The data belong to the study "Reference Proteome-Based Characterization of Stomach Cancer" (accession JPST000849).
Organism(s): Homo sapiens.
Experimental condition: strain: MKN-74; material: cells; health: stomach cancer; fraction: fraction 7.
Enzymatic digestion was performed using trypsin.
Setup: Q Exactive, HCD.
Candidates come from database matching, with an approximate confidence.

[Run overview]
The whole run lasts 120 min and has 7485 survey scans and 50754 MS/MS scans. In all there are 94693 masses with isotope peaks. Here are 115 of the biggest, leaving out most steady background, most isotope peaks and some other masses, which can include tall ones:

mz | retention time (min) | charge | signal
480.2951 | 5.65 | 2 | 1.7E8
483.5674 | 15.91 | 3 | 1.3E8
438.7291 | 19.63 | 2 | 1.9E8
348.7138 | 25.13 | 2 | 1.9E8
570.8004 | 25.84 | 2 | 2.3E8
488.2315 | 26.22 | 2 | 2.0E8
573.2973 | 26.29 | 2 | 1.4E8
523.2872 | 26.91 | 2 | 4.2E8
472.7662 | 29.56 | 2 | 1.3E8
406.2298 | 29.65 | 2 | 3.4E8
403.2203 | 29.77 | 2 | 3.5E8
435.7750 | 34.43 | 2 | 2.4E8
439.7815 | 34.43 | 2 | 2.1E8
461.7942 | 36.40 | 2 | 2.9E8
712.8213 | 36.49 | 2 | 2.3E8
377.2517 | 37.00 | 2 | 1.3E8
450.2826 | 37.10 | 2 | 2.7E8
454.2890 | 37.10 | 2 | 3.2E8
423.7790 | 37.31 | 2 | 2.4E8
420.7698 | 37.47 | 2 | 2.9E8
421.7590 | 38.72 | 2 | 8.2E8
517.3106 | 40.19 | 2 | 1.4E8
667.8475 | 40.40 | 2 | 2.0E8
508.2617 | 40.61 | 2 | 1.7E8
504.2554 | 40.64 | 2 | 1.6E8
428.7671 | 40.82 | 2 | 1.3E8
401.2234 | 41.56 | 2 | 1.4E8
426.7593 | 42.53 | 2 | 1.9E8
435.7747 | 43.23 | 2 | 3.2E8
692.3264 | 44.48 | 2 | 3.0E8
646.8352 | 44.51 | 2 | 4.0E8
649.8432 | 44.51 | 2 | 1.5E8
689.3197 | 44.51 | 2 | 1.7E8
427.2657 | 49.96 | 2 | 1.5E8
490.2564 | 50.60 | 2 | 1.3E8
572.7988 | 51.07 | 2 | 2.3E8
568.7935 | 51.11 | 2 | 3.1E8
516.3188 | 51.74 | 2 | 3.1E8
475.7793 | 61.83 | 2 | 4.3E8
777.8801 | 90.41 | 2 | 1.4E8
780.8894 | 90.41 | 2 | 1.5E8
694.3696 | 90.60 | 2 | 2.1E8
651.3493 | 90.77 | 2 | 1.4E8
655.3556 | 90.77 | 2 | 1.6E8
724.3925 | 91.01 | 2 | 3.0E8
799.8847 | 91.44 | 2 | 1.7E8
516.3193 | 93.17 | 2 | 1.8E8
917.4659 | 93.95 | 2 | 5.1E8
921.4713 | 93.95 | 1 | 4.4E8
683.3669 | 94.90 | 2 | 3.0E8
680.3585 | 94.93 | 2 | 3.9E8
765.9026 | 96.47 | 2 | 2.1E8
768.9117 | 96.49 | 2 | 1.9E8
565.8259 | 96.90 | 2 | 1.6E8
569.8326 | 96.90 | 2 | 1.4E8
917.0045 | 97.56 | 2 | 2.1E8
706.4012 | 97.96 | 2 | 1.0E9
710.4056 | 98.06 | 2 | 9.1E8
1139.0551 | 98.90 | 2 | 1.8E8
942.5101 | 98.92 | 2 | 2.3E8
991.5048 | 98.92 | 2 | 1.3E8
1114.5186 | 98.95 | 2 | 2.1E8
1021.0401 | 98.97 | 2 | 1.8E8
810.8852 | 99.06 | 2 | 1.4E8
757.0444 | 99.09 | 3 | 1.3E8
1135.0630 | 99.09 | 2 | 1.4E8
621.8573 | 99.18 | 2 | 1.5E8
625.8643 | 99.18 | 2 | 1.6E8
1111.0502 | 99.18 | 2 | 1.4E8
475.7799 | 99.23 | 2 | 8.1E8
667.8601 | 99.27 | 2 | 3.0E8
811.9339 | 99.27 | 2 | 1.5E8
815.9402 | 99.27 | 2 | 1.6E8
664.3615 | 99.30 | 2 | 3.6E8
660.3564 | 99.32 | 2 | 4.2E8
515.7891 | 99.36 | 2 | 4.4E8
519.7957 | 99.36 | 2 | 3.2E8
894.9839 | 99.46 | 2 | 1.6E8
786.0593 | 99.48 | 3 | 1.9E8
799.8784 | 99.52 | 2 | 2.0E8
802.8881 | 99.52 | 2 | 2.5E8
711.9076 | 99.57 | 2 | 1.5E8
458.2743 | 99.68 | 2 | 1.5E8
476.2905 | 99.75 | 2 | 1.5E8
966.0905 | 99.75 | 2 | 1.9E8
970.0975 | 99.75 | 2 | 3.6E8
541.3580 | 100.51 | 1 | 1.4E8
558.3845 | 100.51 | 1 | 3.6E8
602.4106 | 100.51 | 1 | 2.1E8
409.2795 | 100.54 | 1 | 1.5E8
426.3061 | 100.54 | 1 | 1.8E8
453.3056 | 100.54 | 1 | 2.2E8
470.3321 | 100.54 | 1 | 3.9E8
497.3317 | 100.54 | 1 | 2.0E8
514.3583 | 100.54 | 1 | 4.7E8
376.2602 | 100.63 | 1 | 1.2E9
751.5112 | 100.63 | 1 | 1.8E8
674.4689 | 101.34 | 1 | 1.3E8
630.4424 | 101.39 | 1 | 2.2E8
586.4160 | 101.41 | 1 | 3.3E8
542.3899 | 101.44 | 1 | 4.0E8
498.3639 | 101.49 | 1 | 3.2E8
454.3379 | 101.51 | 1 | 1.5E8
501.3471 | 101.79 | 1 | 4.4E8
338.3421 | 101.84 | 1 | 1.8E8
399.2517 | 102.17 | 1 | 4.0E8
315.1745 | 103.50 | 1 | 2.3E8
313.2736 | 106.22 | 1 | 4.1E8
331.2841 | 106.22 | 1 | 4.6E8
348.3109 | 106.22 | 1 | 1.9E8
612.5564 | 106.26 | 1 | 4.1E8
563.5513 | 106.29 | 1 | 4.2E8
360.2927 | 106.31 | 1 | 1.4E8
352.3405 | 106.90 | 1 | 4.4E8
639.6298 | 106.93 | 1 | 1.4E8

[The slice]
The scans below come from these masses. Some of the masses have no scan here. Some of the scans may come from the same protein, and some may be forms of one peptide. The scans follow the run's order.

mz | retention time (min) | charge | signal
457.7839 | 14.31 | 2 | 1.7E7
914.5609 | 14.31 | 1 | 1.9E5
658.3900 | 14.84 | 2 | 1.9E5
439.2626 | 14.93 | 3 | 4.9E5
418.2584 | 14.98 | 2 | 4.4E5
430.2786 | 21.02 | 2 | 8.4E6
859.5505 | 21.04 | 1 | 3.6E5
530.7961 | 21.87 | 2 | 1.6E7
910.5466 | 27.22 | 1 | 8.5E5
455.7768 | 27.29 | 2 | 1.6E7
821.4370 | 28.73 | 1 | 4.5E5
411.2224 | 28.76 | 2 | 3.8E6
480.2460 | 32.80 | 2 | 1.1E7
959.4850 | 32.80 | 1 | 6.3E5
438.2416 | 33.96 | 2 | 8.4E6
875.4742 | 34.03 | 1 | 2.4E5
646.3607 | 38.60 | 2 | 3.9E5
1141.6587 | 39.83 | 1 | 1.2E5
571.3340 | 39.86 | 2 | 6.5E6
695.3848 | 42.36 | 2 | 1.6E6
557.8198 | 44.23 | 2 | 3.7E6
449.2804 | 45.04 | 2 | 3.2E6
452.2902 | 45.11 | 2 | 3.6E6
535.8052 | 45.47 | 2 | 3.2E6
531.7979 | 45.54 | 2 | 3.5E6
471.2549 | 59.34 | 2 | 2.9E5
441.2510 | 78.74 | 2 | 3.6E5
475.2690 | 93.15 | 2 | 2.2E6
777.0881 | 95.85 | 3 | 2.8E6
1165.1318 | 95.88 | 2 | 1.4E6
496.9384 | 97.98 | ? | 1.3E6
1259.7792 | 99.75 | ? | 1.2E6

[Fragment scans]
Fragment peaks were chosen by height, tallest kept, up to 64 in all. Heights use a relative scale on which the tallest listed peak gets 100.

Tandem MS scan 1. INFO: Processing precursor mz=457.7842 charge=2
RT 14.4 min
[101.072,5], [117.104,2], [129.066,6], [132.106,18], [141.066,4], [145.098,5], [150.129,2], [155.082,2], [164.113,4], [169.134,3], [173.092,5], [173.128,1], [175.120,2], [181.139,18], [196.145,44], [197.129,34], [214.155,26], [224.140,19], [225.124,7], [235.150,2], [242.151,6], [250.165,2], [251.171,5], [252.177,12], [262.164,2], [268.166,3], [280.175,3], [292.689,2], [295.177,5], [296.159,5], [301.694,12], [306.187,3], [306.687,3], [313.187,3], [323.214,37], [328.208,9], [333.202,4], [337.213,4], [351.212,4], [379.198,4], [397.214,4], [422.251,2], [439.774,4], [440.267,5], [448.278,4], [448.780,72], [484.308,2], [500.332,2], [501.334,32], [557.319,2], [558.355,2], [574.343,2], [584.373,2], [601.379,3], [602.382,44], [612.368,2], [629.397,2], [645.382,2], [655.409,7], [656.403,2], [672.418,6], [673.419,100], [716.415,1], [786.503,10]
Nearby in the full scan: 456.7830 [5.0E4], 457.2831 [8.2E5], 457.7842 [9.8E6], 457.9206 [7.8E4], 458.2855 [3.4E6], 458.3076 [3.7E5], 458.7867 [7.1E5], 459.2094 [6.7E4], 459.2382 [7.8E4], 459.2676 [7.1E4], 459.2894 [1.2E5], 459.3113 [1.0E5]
Fragment matches:
  175.120 y1 +R
  602.382 y4 +KLW
  301.694 y4++
  673.419 y5 +A
  337.213 y5++
  786.503 y6 +I
  242.151 b2 +QI
  313.187 b3 +A
  584.373 y4-H2O
  224.140 b2-H2O
  225.124 b2-NH3
  295.177 b3-H2O
  296.159 b3-NH3
  101.072 a1
  214.155 a2
  448.780 parent-H2O++
Top hit: QIAKLWR (confidence 90%)

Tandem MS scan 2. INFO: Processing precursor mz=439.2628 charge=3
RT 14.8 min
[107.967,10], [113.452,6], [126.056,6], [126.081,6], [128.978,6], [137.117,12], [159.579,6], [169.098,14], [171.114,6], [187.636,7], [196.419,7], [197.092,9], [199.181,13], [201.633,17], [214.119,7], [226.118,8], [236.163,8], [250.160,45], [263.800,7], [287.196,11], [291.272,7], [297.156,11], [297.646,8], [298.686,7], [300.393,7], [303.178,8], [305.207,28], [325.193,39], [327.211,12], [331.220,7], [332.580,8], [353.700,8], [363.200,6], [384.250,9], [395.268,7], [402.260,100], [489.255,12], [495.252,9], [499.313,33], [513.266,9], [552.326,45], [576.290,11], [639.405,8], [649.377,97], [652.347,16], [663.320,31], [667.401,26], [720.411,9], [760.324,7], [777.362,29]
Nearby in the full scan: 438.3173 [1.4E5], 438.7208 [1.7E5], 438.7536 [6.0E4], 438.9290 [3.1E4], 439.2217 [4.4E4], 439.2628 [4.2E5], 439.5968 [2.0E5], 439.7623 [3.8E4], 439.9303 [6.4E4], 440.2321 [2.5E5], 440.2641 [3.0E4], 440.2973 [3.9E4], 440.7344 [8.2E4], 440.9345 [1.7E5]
Fragment matches:
  327.211 y3 +ATK[+8.0142]
  552.326 y5 +PQ
  649.377 y6 +P
  325.193 y6++
  720.411 y7 +A
  305.207 b3 +K[+8.0142]PA
  402.260 b4 +P
  201.633 b4++
  499.313 b5 +P
  250.160 b5++
  298.686 b6++ +P
  667.401 b7 +A
  137.117 y1-H2O
  287.196 b3-H2O
  384.250 b4-H2O
  639.405 a7
  169.098 internal-PA
  226.118 internal-PQ
  297.156 internal-PQA
Top hit: K[+8.0142]PAPPPAPPQATK[+8.0142] (confidence 99%)

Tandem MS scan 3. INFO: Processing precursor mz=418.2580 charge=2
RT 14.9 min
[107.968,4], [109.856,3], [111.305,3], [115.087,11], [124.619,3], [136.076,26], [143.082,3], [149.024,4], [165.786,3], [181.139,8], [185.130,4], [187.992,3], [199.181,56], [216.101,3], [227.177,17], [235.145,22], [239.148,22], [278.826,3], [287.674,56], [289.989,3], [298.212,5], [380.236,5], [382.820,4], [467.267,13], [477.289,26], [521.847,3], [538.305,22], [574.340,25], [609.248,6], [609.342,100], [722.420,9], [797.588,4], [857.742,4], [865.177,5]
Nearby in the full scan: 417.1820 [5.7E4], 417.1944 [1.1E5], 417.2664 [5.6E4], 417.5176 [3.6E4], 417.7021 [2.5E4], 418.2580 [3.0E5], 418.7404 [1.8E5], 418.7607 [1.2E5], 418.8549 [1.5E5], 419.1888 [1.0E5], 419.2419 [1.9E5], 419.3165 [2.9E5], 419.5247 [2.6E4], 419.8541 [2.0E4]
Fragment matches:
  181.139 y1 +R[+6.0201]
  380.236 y3 +QA
  467.267 y4 +S
  538.305 y5 +A
  609.342 y6 +A
  722.420 y7 +L
  227.177 b2 +LL
  298.212 b3 +A
  199.181 a2
  115.087 internal-AA-CO
  143.082 internal-AA
  185.130 internal-LA
Top hit: LLAASQAR[+6.0201] (confidence 99%)

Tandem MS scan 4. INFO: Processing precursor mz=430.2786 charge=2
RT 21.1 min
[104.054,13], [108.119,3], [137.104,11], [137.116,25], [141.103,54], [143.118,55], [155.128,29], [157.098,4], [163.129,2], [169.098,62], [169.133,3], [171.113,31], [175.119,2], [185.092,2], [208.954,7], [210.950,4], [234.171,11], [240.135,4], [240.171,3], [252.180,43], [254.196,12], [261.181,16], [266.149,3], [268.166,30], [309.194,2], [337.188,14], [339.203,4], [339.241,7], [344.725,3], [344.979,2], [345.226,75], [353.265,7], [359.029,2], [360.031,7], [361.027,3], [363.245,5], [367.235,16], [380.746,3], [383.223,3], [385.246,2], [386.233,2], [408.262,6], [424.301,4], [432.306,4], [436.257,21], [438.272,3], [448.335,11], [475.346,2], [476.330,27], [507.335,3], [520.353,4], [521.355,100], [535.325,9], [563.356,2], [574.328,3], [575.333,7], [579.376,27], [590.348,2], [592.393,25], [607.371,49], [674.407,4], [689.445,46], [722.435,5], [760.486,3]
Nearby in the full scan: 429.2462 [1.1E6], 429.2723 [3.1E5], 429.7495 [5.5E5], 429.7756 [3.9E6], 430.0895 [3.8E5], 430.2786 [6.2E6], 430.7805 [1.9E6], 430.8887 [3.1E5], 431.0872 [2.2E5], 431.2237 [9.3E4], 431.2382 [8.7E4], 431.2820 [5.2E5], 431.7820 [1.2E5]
Fragment matches:
  155.128 y1 +K[+8.0142]
  254.196 y2 +V
  353.265 y3 +V
  424.301 y4 +A
  521.355 y5 +P
  261.181 y5++
  592.393 y6 +A
  689.445 y7 +P
  345.226 y7++
  760.486 y8 +A
  380.746 y8++
  171.113 b2 +VA
  268.166 b3 +P
  339.203 b4 +A
  436.257 b5 +P
  137.116 y1-H2O
  143.118 a2
  240.171 a3
  408.262 a5
  141.103 internal-AP-CO
  169.098 internal-AP
  240.135 internal-APA
  266.149 internal-PAP
  337.188 internal-APAP
  367.235 internal-PAVV
  535.325 internal-PAPAVV
Top hit: VAPAPAVVK[+8.0142] (confidence 99%)

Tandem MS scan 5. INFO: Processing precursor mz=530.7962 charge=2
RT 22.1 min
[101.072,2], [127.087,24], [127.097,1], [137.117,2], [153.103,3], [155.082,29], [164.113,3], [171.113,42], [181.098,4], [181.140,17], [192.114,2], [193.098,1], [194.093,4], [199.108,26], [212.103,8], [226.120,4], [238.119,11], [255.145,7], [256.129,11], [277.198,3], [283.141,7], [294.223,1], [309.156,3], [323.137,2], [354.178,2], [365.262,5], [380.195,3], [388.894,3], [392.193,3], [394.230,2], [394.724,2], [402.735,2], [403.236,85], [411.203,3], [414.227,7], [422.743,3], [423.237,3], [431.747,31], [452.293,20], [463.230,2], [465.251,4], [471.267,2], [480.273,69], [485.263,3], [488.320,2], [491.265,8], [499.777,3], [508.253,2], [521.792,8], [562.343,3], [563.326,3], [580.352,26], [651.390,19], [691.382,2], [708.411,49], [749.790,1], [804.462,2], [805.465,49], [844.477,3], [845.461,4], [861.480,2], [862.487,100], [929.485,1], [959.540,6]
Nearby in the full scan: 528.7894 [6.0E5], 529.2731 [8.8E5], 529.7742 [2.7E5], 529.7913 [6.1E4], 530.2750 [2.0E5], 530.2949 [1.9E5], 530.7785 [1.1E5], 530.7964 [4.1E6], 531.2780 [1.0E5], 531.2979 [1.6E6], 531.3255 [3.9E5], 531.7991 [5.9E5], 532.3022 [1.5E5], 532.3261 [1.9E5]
Fragment matches:
  181.140 y1 +R[+6.0201]
  294.223 y2 +L
  365.262 y3 +A
  452.293 y4 +S
  580.352 y5 +Q
  651.390 y6 +A
  708.411 y7 +G
  805.465 y8 +P
  403.236 y8++
  862.487 y9 +G
  431.747 y9++
  959.540 y10 +P
  480.273 y10++
  199.108 b2 +TP
  256.129 b3 +G
  164.113 y1-NH3
  277.198 y2-NH3
  562.343 y5-H2O
  563.326 y5-NH3
  691.382 y7-NH3
  394.230 y8-H2O++
  394.724 y8-NH3++
  844.477 y9-H2O
  845.461 y9-NH3
  422.743 y9-H2O++
  423.237 y9-NH3++
  471.267 y10-H2O++
  181.098 b2-H2O
  238.119 b3-H2O
  392.193 b5-H2O
  463.230 b6-H2O
  171.113 a2
  521.792 parent-H2O++
  127.087 internal-PG-CO
  155.082 internal-PG
  212.103 internal-GPG
  226.120 internal-PGA
  283.141 internal-GPGA
  309.156 internal-PGPG
  354.178 internal-PGAQ
  380.195 internal-PGPGA
  508.253 internal-PGPGAQ
  101.072 immonium Q
Top hit: TPGPGAQSALR[+6.0201] (confidence 99%)

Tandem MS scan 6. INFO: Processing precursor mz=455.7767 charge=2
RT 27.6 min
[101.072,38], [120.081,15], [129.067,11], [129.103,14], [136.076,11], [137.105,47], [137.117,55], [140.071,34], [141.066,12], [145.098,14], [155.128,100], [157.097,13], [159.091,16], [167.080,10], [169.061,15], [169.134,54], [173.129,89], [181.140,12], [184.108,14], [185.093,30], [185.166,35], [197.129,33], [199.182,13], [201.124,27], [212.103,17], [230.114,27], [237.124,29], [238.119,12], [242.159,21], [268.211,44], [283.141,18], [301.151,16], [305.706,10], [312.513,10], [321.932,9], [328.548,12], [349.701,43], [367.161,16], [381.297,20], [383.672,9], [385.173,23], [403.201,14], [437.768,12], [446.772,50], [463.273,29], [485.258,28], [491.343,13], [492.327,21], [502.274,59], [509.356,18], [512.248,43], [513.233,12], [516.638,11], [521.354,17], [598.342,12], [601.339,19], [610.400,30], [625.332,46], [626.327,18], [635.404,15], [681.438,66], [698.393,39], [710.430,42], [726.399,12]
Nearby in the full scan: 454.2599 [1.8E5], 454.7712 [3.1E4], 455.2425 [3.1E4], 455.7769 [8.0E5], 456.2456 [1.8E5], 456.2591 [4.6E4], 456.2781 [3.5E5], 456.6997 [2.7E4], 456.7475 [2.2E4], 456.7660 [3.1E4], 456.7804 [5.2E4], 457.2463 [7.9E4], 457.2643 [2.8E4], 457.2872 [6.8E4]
Fragment matches:
  155.128 y1 +K[+8.0142]
  268.211 y2 +L
  381.297 y3 +L
  509.356 y4 +Q
  610.400 y5 +T
  305.706 y5++
  681.438 y6 +A
  230.114 b2 +QT
  301.151 b3 +A
  137.117 y1-H2O
  491.343 y4-H2O
  492.327 y4-NH3
  212.103 b2-H2O
  283.141 b3-H2O
  385.173 b4-NH3
  512.248 b5-H2O
  513.233 b5-NH3
  625.332 b6-H2O
  101.072 a1
  446.772 parent-H2O++
Top hit: QTATQLLK[+8.0142] (confidence 99%)

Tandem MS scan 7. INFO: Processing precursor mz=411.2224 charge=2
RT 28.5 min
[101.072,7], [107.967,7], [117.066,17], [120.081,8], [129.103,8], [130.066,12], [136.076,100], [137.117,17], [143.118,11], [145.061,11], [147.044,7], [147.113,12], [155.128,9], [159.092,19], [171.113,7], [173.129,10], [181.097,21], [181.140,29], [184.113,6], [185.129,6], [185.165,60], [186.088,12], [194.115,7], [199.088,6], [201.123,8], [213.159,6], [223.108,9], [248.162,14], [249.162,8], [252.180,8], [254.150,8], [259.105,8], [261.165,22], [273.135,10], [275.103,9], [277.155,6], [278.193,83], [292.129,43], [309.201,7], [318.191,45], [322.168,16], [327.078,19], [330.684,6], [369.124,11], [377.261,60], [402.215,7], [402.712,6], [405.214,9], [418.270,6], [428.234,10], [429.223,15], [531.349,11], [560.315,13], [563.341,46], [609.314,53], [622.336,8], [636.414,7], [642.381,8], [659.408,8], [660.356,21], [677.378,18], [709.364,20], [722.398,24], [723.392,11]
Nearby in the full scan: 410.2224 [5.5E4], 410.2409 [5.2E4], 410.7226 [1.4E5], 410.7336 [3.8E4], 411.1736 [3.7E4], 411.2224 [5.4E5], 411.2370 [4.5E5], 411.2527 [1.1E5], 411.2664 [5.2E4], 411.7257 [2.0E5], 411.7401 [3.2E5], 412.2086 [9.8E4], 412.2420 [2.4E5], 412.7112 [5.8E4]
Fragment matches:
  181.140 y1 +R[+6.0201]
  278.193 y2 +P
  377.261 y3 +V
  563.341 y4 +W
  677.378 y5 +N
  145.061 b2 +GS
  259.105 b3 +N
  261.165 y2-NH3
  660.356 y5-NH3
  330.684 y5-NH3++
  117.066 a2
  402.215 parent-H2O++
  402.712 parent-NH3++
  159.092 immonium W
Top hit: GSNWVPR[+6.0201] (confidence 99%)

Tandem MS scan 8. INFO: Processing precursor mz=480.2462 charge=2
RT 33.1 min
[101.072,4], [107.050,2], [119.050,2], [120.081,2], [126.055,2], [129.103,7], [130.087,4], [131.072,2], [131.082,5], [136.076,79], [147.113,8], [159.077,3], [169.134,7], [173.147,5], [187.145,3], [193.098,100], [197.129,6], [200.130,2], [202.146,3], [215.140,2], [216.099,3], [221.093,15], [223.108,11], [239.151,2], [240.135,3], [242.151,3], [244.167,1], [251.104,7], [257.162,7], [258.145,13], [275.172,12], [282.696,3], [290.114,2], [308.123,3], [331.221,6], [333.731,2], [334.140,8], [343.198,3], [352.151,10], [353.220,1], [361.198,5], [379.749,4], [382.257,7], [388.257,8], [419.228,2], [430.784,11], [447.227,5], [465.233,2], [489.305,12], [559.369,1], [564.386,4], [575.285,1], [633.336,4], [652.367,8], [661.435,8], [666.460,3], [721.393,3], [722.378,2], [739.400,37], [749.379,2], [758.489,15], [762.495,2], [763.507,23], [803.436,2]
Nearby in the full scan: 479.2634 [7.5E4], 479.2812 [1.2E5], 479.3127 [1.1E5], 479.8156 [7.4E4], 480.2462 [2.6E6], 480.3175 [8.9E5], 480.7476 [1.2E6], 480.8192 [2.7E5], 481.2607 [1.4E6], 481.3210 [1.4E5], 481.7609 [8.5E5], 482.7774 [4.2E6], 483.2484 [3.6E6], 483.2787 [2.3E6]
Fragment matches:
  147.113 y1 +K
  275.172 y2 +Q
  388.257 y3 +L
  489.305 y4 +T
  652.367 y5 +Y
  739.400 y6 +S
  221.093 b2 +GY
  308.123 b3 +S
  129.103 y1-H2O
  130.087 y1-NH3
  257.162 y2-H2O
  258.145 y2-NH3
  721.393 y6-H2O
  722.378 y6-NH3
  361.198 y6-H2O++
  290.114 b3-H2O
  193.098 a2
  187.145 internal-TL-CO
  197.129 internal-TL-H2O
  215.140 internal-TL
  223.108 internal-YS-CO
  242.151 internal-LQ
  251.104 internal-YS
  334.140 internal-SYT-H2O
  343.198 internal-TLQ
  352.151 internal-SYT
  465.233 internal-SYTL
  101.072 immonium Q
  136.076 immonium Y
Top hit: GYSYTLQK (confidence 99%)

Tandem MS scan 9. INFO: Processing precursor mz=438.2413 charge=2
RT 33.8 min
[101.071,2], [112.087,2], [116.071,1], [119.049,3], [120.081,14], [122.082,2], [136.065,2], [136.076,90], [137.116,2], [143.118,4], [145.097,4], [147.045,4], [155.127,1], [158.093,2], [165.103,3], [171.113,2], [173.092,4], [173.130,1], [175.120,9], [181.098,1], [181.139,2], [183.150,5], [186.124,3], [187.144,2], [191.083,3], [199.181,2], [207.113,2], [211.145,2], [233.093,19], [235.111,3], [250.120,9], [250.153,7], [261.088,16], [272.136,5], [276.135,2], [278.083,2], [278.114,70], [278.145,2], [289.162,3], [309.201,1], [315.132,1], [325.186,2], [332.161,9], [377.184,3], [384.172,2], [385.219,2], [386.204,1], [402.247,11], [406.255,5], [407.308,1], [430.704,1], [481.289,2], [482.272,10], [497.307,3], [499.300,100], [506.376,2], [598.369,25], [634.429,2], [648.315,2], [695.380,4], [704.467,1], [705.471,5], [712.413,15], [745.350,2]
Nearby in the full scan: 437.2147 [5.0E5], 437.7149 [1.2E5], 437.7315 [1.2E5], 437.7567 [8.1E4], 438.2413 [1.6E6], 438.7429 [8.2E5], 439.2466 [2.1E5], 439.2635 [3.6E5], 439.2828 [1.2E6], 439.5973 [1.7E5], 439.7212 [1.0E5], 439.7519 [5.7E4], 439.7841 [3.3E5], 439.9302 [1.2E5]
Fragment matches:
  175.120 y1 +R
  289.162 y2 +N
  402.247 y3 +L
  499.300 y4 +P
  250.153 y4++
  598.369 y5 +V
  712.413 y6 +N
  278.114 b2 +YN
  377.184 b3 +V
  158.093 y1-NH3
  272.136 y2-NH3
  385.219 y3-NH3
  481.289 y4-H2O
  482.272 y4-NH3
  695.380 y6-NH3
  261.088 b2-NH3
  250.120 a2
  183.150 internal-PL-CO
  211.145 internal-PL
  325.186 internal-PLN
  112.087 immonium R-NH3
  136.076 immonium Y
Top hit: YNVPLNR (confidence 99%)

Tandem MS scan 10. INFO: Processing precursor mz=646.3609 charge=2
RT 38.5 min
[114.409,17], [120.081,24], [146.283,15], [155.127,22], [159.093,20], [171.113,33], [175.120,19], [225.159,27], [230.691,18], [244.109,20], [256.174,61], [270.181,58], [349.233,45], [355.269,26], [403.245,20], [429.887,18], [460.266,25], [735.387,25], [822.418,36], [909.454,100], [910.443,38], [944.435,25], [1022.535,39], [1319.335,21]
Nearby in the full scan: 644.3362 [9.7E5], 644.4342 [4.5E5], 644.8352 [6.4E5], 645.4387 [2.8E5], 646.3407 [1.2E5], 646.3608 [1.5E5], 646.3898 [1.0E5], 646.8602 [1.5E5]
Fragment matches:
  155.127 y1 +K[+8.0142]
  349.233 y3 +PP
  735.387 y7
  822.418 y8 +S
  909.454 y9 +S
  1022.535 y10 +L
  171.113 b2 +LG
  270.181 b3 +V
Top hit: LGVLSSSQNGPPK[+8.0142] (confidence 99%)

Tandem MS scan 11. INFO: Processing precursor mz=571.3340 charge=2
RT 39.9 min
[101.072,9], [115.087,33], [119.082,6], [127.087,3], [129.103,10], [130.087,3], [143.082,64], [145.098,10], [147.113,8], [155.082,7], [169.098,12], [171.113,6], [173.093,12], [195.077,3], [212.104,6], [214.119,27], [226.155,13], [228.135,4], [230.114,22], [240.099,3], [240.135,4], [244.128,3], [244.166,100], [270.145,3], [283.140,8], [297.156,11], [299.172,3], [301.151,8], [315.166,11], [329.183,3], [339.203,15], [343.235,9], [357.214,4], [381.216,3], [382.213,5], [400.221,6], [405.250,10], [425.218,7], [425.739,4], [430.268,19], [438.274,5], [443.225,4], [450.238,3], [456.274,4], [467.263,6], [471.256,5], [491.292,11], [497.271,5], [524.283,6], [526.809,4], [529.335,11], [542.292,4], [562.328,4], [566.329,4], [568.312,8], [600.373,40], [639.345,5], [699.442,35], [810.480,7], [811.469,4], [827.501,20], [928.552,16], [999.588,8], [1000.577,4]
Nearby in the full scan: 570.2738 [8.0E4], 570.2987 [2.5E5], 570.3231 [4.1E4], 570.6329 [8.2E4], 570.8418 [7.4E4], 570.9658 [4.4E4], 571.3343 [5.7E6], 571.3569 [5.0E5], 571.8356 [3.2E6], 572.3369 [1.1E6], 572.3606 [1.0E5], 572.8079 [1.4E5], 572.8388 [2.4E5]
Fragment matches:
  147.113 y1 +K
  244.166 y2 +P
  343.235 y3 +V
  430.268 y4 +S
  529.335 y5 +V
  600.373 y6 +A
  699.442 y7 +V
  827.501 y8 +Q
  928.552 y9 +T
  999.588 y10 +A
  143.082 b2 +AA
  214.119 b3 +A
  315.166 b4 +T
  443.225 b5 +Q
  542.292 b6 +V
  129.103 y1-H2O
  130.087 y1-NH3
  226.155 y2-H2O
  810.480 y8-NH3
  405.250 y8-H2O++
  491.292 y10-H2O++
  526.809 y11-H2O++
  297.156 b4-H2O
  425.218 b5-H2O
  524.283 b6-H2O
  115.087 a2
  562.328 parent-H2O++
  145.098 internal-AT-CO
  155.082 internal-AT-H2O
  171.113 internal-VA
  173.093 internal-AT
  212.104 internal-TQ-H2O
  228.135 internal-QV
  230.114 internal-TQ
  244.128 internal-AAT
  283.140 internal-ATQ-H2O
  299.172 internal-QVA
  301.151 internal-ATQ
  329.183 internal-TQV
  357.214 internal-VAVS
  400.221 internal-ATQV
  101.072 immonium Q
Top hit: AAATQVAVSVPK (confidence 99%)

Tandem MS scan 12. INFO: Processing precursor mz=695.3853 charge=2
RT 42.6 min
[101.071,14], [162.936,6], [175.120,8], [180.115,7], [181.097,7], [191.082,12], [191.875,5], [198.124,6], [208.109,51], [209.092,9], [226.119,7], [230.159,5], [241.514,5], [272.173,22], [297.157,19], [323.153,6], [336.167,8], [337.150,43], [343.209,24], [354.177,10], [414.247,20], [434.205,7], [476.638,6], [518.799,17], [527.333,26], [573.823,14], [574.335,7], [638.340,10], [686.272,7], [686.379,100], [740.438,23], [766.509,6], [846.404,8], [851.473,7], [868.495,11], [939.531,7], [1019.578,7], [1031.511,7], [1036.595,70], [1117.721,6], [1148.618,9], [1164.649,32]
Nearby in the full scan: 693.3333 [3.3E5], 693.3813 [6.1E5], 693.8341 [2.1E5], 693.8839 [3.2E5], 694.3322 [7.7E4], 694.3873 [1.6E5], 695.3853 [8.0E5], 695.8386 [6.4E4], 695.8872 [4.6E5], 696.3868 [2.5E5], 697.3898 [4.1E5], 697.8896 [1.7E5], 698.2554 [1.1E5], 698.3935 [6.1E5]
Fragment matches:
  175.120 y1 +R
  272.173 y2 +P
  343.209 y3 +A
  414.247 y4 +A
  527.333 y5 +L
  740.438 y7 +NV
  868.495 y8 +Q
  939.531 y9 +A
  1036.595 y10 +P
  518.799 y10++
  1164.649 y11 +Q
  226.119 b2 +QP
  354.177 b3 +Q
  851.473 y8-NH3
  1019.578 y10-NH3
  208.109 b2-H2O
  209.092 b2-NH3
  336.167 b3-H2O
  337.150 b3-NH3
  434.205 b4-NH3
  846.404 b8-NH3
  101.071 a1
  198.124 a2
  686.379 parent-H2O++
  297.157 internal-QPA
Top hit: QPQPAQNVLAAPR (confidence 99%)

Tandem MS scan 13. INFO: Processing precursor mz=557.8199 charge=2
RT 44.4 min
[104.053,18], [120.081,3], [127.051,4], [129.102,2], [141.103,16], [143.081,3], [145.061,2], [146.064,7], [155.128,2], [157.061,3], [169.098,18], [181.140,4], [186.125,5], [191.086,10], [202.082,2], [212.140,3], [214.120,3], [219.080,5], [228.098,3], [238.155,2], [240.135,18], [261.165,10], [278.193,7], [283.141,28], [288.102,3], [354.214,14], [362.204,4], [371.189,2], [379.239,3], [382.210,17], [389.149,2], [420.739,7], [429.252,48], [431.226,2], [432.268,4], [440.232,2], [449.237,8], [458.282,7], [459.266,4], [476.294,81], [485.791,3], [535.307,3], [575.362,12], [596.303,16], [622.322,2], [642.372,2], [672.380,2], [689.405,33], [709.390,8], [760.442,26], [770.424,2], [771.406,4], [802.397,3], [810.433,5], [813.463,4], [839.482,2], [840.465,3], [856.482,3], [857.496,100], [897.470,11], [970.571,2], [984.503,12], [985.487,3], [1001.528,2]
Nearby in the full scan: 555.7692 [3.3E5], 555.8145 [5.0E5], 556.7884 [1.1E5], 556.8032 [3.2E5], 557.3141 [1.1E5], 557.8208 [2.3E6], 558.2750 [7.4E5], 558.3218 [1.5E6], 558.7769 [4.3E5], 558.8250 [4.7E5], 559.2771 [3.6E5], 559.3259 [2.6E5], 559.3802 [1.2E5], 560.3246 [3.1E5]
Fragment matches:
  181.140 y1 +R[+6.0201]
  278.193 y2 +P
  379.239 y3 +T
  476.294 y4 +P
  575.362 y5 +V
  689.405 y6 +N
  760.442 y7 +A
  857.496 y8 +P
  429.252 y8++
  485.791 y9++ +L
  145.061 b2 +GS
  261.165 y2-NH3
  458.282 y4-H2O
  459.266 y4-NH3
  672.380 y6-NH3
  839.482 y8-H2O
  840.465 y8-NH3
  420.739 y8-NH3++
  127.051 b2-H2O
  240.135 b3-H2O
  622.322 b7-NH3
  141.103 internal-PA-CO
  169.098 internal-PA
  186.125 internal-NV-CO
  214.120 internal-NV
  283.141 internal-PAN
  382.210 internal-PANV
Top hit: GSLPANVPTPR[+6.0201] (confidence 99%)

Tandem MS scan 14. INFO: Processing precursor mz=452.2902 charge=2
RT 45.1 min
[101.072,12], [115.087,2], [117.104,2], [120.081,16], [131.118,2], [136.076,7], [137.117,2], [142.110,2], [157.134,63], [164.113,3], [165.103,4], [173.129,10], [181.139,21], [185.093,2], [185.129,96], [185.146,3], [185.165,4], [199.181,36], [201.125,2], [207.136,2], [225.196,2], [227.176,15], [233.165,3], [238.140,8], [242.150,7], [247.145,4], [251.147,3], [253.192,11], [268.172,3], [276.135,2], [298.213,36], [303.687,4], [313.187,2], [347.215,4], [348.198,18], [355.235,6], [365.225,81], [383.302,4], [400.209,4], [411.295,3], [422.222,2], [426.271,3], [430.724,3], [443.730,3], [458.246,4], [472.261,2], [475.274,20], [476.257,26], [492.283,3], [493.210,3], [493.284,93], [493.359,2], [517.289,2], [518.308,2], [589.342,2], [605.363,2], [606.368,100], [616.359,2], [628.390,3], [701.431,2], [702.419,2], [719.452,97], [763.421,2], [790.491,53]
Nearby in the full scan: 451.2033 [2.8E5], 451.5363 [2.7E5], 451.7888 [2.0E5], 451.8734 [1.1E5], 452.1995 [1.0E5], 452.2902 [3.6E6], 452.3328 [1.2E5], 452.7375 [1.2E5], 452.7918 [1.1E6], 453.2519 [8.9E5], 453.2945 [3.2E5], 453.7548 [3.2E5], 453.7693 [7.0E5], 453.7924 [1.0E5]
Fragment matches:
  181.139 y1 +R[+6.0201]
  268.172 y2 +S
  365.225 y3 +P
  493.284 y4 +Q
  247.145 y4++
  606.368 y5 +I
  303.687 y5++
  719.452 y6 +L
  790.491 y7 +A
  185.129 b2 +LA
  298.213 b3 +L
  411.295 b4 +I
  164.113 y1-NH3
  251.147 y2-NH3
  347.215 y3-H2O
  348.198 y3-NH3
  475.274 y4-H2O
  476.257 y4-NH3
  238.140 y4-H2O++
  589.342 y5-NH3
  702.419 y6-NH3
  157.134 a2
  383.302 a4
  185.093 internal-PS
  199.181 internal-LI-CO
  227.176 internal-LI
  242.150 internal-IQ
  355.235 internal-LIQ
  426.271 internal-ALIQ
  101.072 immonium Q
Top hit: LALIQPSR[+6.0201] (confidence 99%)

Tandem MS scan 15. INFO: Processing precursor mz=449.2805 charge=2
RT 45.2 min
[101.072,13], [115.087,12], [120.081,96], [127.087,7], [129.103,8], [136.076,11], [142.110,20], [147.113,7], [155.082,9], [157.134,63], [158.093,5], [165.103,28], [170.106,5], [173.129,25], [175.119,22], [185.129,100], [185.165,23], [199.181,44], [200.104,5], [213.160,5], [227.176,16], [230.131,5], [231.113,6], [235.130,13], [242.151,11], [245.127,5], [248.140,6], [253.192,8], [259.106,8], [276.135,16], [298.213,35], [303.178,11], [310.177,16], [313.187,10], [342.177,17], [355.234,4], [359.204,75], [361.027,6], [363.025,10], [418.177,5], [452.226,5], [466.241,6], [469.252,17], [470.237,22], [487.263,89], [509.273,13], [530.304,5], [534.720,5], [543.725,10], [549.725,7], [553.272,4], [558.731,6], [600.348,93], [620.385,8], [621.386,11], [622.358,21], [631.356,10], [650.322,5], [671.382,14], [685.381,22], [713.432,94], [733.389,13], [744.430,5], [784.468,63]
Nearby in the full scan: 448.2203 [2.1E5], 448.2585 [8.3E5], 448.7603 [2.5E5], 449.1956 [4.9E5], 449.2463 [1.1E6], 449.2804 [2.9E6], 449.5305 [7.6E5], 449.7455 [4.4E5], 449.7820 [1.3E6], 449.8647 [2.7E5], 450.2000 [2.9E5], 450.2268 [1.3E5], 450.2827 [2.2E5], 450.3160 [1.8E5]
Against scan 14, the neutral mass is about 6.02 Da lighter. The peaks in common include scan 14's b2 and b3. Shifted by that mass: scan 14's y1 to 175.119, y3 to 359.204, y4 to 487.263, y5 to 600.348, y6 to 713.432.
Fragment matches:
  175.119 y1 +R
  359.204 y3 +PS
  487.263 y4 +Q
  600.348 y5 +I
  713.432 y6 +L
  784.468 y7 +A
  185.129 b2 +LA
  298.213 b3 +L
  158.093 y1-NH3
  245.127 y2-NH3
  342.177 y3-NH3
  469.252 y4-H2O
  470.237 y4-NH3
  235.130 y4-H2O++
  157.134 a2
  199.181 internal-LI-CO
  227.176 internal-LI
  242.151 internal-IQ
  355.234 internal-LIQ
  101.072 immonium Q
Top hit: LALIQPSR (confidence 99%)

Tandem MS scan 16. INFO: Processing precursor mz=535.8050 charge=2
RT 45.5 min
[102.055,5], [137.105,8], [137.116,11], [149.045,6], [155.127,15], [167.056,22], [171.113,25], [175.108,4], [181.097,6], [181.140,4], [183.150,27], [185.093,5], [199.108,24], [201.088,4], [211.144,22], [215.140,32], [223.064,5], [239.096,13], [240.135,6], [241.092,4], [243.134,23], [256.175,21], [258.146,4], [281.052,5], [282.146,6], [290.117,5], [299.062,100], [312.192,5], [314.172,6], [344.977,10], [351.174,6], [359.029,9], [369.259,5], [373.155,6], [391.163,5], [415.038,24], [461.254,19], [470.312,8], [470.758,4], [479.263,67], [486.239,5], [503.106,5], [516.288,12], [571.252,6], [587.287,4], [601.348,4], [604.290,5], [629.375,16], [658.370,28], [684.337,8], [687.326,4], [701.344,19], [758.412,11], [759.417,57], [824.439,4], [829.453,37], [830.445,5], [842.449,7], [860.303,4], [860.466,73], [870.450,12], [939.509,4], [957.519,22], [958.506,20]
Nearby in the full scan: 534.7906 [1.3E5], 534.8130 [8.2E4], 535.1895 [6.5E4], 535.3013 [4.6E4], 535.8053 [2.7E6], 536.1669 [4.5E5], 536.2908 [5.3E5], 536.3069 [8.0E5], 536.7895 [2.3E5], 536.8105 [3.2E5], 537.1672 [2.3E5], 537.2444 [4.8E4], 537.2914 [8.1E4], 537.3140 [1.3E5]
Fragment matches:
  155.127 y1 +K[+8.0142]
  256.175 y2 +T
  369.259 y3 +I
  470.312 y4 +T
  601.348 y5 +M
  658.370 y6 +G
  759.417 y7 +T
  860.466 y8 +T
  957.519 y9 +P
  479.263 y9++
  211.144 b2 +LP
  312.192 b3 +T
  137.116 y1-H2O
  842.449 y8-H2O
  939.509 y9-H2O
  684.337 b7-H2O
  183.150 a2
  290.117 internal-TGM
  391.163 internal-TTGM
Top hit: LPTTGMTITK[+8.0142] (confidence 99%)

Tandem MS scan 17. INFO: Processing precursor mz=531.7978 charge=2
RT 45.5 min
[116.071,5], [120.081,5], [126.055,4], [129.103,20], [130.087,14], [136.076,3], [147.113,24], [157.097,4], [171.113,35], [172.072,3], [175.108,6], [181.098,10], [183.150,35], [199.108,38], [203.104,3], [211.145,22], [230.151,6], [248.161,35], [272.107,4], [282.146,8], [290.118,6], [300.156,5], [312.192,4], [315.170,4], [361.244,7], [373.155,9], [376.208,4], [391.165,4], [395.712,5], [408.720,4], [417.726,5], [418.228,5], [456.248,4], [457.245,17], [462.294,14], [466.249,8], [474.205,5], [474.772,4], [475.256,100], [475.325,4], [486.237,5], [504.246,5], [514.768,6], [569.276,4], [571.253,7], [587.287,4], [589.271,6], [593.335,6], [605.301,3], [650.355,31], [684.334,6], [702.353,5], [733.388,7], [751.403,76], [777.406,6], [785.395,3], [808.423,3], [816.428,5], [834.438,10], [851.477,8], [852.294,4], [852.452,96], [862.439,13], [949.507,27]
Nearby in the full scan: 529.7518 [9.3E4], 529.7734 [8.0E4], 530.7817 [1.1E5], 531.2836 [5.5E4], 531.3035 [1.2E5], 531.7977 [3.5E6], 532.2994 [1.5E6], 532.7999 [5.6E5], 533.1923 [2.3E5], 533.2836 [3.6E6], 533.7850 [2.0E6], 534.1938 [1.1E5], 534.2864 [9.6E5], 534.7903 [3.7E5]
Relative to scan 16, this peptide measures about 8.01 Da lighter. The peaks in common include scan 16's b2 and b3. Shifted by that mass: scan 16's y1 to 147.113, y2 to 248.161, y3 to 361.244, y4 to 462.294, y5 to 593.335.
Fragment matches:
  147.113 y1 +K
  248.161 y2 +T
  361.244 y3 +I
  462.294 y4 +T
  593.335 y5 +M
  650.355 y6 +G
  751.403 y7 +T
  376.208 y7++
  852.452 y8 +T
  949.507 y9 +P
  475.256 y9++
  211.145 b2 +LP
  312.192 b3 +T
  702.353 b7
  129.103 y1-H2O
  130.087 y1-NH3
  230.151 y2-H2O
  733.388 y7-H2O
  834.438 y8-H2O
  417.726 y8-H2O++
  466.249 y9-H2O++
  684.334 b7-H2O
  183.150 a2
  171.113 internal-PT-CO
  175.108 internal-TT-CO
  181.098 internal-PT-H2O
  199.108 internal-PT
  203.104 internal-TT
  272.107 internal-TGM-H2O
  282.146 internal-PTT-H2O
  290.118 internal-TGM
  300.156 internal-PTT
  391.165 internal-TTGM
  589.271 internal-PTTGMT
Top hit: LPTTGMTITK (confidence 99%)

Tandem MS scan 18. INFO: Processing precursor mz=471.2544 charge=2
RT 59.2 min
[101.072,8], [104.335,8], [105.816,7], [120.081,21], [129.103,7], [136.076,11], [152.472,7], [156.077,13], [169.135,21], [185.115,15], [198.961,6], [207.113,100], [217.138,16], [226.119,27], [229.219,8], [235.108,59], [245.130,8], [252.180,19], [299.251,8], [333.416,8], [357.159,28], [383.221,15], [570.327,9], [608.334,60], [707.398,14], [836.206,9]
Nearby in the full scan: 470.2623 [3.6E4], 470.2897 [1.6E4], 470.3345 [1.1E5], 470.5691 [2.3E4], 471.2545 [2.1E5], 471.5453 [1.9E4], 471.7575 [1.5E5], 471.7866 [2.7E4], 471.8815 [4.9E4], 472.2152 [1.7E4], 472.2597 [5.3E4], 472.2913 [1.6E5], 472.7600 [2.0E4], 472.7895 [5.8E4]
Fragment matches:
  252.180 y2 +PK[+8.0142]
  383.221 y3 +M
  608.334 y5 +PQ
  707.398 y6 +V
  235.108 b2 +SF
  207.113 a2
  226.119 internal-PQ
  357.159 internal-PQM
  101.072 immonium Q
  120.081 immonium F
Top hit: SFVPQMPK[+8.0142] (confidence 98%)

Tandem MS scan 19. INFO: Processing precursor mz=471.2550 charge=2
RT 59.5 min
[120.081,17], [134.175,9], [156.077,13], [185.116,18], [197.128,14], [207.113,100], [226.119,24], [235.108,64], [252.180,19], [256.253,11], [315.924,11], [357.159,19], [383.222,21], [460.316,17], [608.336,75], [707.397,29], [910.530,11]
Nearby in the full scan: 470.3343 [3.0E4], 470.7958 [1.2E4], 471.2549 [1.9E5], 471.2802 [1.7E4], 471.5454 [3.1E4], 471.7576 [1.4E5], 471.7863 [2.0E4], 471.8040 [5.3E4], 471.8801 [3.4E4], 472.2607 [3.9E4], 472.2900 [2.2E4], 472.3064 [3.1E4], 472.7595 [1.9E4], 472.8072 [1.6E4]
Same precursor as scan 18 and at about the same time. The peaks in common include that scan's b2, y2, y3, y5 and y6.
Fragment matches:
  252.180 y2 +PK[+8.0142]
  383.222 y3 +M
  608.336 y5 +PQ
  707.397 y6 +V
  235.108 b2 +SF
  207.113 a2
  197.128 internal-VP
  226.119 internal-PQ
  357.159 internal-PQM
  120.081 immonium F
Top hit: SFVPQMPK[+8.0142] (confidence 99%)

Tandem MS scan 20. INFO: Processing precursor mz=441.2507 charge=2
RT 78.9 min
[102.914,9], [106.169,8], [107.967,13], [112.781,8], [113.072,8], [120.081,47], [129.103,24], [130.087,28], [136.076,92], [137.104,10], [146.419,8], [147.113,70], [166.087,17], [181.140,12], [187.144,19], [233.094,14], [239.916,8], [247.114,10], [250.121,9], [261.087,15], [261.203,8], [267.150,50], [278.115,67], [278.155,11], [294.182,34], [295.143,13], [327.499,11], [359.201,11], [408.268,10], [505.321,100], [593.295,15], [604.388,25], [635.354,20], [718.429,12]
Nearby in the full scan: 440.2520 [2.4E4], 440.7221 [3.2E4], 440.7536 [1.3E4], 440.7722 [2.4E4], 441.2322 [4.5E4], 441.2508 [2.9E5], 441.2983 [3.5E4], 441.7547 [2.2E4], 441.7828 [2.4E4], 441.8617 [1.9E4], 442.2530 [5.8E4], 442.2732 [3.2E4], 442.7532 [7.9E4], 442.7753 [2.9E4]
Compared with scan 9, this peptide measures about 6.02 Da heavier. The peaks in common include that scan's b2. Moved by the same mass: that scan's y1 to 181.140, y3 to 408.268, y4 to 505.321, y5 to 604.388, y6 to 718.429.
Fragment matches:
  181.140 y1 +R[+6.0201]
  408.268 y3 +LN
  505.321 y4 +P
  604.388 y5 +V
  718.429 y6 +N
  278.115 b2 +YN
  278.155 y2-NH3
  294.182 y5-NH3++
  261.087 b2-NH3
  250.121 a2
  136.076 immonium Y
Top hit: YNVPLNR[+6.0201] (confidence 99%)

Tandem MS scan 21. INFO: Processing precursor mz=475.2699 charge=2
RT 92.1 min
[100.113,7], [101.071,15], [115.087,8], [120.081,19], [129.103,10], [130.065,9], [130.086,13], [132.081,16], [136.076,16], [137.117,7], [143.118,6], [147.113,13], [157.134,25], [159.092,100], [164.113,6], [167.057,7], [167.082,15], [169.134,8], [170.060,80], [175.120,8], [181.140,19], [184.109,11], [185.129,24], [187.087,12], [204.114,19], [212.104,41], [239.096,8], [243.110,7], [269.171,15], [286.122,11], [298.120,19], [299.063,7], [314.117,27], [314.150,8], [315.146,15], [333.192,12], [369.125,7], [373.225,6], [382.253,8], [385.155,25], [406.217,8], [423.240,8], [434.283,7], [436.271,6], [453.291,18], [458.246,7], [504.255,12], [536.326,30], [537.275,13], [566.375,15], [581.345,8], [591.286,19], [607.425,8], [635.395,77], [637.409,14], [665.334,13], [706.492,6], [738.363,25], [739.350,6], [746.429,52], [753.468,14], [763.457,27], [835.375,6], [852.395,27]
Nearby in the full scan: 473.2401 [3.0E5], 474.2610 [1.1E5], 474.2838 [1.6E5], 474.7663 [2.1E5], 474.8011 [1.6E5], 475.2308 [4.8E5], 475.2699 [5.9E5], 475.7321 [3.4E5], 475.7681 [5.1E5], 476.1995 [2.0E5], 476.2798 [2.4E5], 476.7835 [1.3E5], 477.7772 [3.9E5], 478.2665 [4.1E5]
Fragment matches:
  181.140 y1 +R[+6.0201]
  423.240 y3 +NQ
  536.326 y4 +I
  635.395 y5 +V
  763.457 y6 +Q
  315.146 b2 +WQ
  164.113 y1-NH3
  406.217 y3-NH3
  746.429 y6-NH3
  298.120 b2-NH3
  101.071 immonium Q
  159.092 immonium W
Top hit: WQVINQR[+6.0201] (confidence 99%)

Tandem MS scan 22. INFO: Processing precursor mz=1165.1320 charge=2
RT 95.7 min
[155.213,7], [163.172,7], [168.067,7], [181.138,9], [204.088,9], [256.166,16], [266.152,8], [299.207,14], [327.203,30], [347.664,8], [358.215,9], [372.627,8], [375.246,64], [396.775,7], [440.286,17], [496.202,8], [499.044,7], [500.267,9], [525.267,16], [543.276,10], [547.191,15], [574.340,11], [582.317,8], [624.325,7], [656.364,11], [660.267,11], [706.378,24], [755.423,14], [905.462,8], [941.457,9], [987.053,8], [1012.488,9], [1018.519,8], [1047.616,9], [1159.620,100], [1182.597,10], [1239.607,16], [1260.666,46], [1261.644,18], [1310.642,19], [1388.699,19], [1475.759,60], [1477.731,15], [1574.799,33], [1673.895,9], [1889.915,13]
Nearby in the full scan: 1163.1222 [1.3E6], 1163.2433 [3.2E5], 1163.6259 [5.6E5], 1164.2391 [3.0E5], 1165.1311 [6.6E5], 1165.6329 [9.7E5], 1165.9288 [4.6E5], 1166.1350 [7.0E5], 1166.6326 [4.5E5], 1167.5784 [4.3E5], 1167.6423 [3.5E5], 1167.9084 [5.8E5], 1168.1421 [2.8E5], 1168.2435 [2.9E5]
Fragment matches:
  181.138 y1 +R[+6.0201]
  375.246 y3 +PP
  574.340 y6 +AGA
  1159.620 y12
  1260.666 y13 +T
  1475.759 y15 +SQ
  1673.895 y17 +VV
  256.166 b3 +LAA
  327.203 b4 +A
  440.286 b5 +I
  656.364 b7 +SE
  755.423 b8 +V
  358.215 y3-NH3
  299.207 a4
  266.152 internal-APP
Top hit: LAAAISEVVSQTPASTTQAGAPPR[+6.0201] (confidence 99%)

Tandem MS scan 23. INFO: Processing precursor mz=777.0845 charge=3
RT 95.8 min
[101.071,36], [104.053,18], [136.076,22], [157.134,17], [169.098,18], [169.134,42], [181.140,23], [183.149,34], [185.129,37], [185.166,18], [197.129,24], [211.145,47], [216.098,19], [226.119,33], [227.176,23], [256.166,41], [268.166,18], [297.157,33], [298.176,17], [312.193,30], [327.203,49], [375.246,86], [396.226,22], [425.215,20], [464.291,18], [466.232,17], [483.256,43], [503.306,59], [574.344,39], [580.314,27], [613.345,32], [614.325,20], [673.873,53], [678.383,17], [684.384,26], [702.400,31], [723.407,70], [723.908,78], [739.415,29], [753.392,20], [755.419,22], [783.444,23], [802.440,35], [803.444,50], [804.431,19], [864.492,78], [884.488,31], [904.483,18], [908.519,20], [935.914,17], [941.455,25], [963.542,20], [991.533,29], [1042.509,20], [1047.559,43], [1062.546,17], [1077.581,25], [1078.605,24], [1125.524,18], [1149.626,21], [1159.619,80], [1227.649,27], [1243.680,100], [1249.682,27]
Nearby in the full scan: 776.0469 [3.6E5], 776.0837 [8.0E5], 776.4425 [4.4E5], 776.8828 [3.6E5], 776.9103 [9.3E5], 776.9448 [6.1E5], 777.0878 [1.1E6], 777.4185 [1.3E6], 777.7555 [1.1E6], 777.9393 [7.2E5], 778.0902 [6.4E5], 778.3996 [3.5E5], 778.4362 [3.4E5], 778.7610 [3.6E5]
Same neutral mass as scan 22, in a different charge state and at about the same time. The peaks in common include that scan's b3, b4, y1, y3, y6 and y12.
Fragment matches:
  181.140 y1 +R[+6.0201]
  375.246 y3 +PP
  503.306 y5 +GA
  574.344 y6 +A
  702.400 y7 +Q
  803.444 y8 +T
  991.533 y10 +ST
  1159.619 y12 +PA
  580.314 y12++
  185.129 b2 +LA
  256.166 b3 +A
  327.203 b4 +A
  1249.682 b13-H2O
  157.134 a2
  226.119 internal-GAP
  297.157 internal-AGAP
  101.071 immonium Q
Top hit: LAAAISEVVSQTPASTTQAGAPPR[+6.0201] (confidence 99%)

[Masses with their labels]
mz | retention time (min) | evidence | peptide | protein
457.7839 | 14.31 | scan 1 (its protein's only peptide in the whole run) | QIAKLWR | KMT2C (rests on one peptide)
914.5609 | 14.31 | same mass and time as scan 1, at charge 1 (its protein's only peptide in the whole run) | QIAKLWR | KMT2C (rests on one peptide)
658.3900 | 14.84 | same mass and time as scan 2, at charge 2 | K[+8.0142]PAPPPAPPQATK[+8.0142] | ZC3H18
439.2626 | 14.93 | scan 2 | K[+8.0142]PAPPPAPPQATK[+8.0142] | ZC3H18
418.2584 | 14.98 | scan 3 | LLAASQAR[+6.0201] | PPL
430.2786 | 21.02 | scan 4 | VAPAPAVVK[+8.0142] | RPL7A
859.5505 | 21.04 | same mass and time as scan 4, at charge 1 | VAPAPAVVK[+8.0142] | RPL7A
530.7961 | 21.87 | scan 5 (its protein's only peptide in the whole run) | TPGPGAQSALR[+6.0201] | RPS14 (rests on one peptide)
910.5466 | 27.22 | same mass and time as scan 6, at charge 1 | QTATQLLK[+8.0142] | RPL7A
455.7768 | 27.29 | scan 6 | QTATQLLK[+8.0142] | RPL7A
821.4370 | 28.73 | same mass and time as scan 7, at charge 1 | GSNWVPR[+6.0201] | EIF4G1
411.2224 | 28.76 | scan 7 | GSNWVPR[+6.0201] | EIF4G1
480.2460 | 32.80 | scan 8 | GYSYTLQK | PPL
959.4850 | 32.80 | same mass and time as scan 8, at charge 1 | GYSYTLQK | PPL
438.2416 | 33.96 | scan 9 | YNVPLNR | LIMA1
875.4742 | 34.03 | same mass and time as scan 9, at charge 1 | YNVPLNR | LIMA1
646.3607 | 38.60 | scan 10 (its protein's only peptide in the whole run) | LGVLSSSQNGPPK[+8.0142] | PHC3 (rests on one peptide)
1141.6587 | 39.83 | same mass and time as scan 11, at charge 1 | AAATQVAVSVPK | EIF4G1
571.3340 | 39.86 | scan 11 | AAATQVAVSVPK | EIF4G1
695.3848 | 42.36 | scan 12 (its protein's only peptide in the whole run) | QPQPAQNVLAAPR | POLR2M (rests on one peptide)
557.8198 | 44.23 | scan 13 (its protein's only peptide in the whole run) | GSLPANVPTPR[+6.0201] | CSTF2 (rests on one peptide)
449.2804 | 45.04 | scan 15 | LALIQPSR | PSPH
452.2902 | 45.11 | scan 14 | LALIQPSR[+6.0201] | PSPH
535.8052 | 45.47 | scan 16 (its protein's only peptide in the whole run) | LPTTGMTITK[+8.0142] | ARHGEF7 (rests on one peptide)
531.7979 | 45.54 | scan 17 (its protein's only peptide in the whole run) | LPTTGMTITK | ARHGEF7 (rests on one peptide)
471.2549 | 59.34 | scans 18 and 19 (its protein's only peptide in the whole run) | SFVPQMPK[+8.0142] | KIF13B (rests on one peptide)
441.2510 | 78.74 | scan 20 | YNVPLNR[+6.0201] | LIMA1
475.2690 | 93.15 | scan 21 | WQVINQR[+6.0201] | XPO5
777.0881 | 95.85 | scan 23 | LAAAISEVVSQTPASTTQAGAPPR[+6.0201] | CAST (or a close relative)
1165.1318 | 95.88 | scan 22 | LAAAISEVVSQTPASTTQAGAPPR[+6.0201] | CAST (or a close relative)
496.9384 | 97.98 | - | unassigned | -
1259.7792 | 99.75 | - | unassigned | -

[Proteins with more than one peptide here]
- Scans 3 and 8: 2 peptides of Periplakin (PPL, O60437). These scans cover residues 201-208 and 420-427 of its 1756 residues.
- Scans 4 and 6: 2 peptides of Large ribosomal subunit protein eL8 (RPL7A, P62424). These scans cover residues 12-20 and 90-97 of its 266 residues.
- Scans 7 and 11: 2 peptides of Eukaryotic translation initiation factor 4 gamma 1 (EIF4G1, Q04637). These scans cover residues 502-513 and 987-993 of its 1599 residues.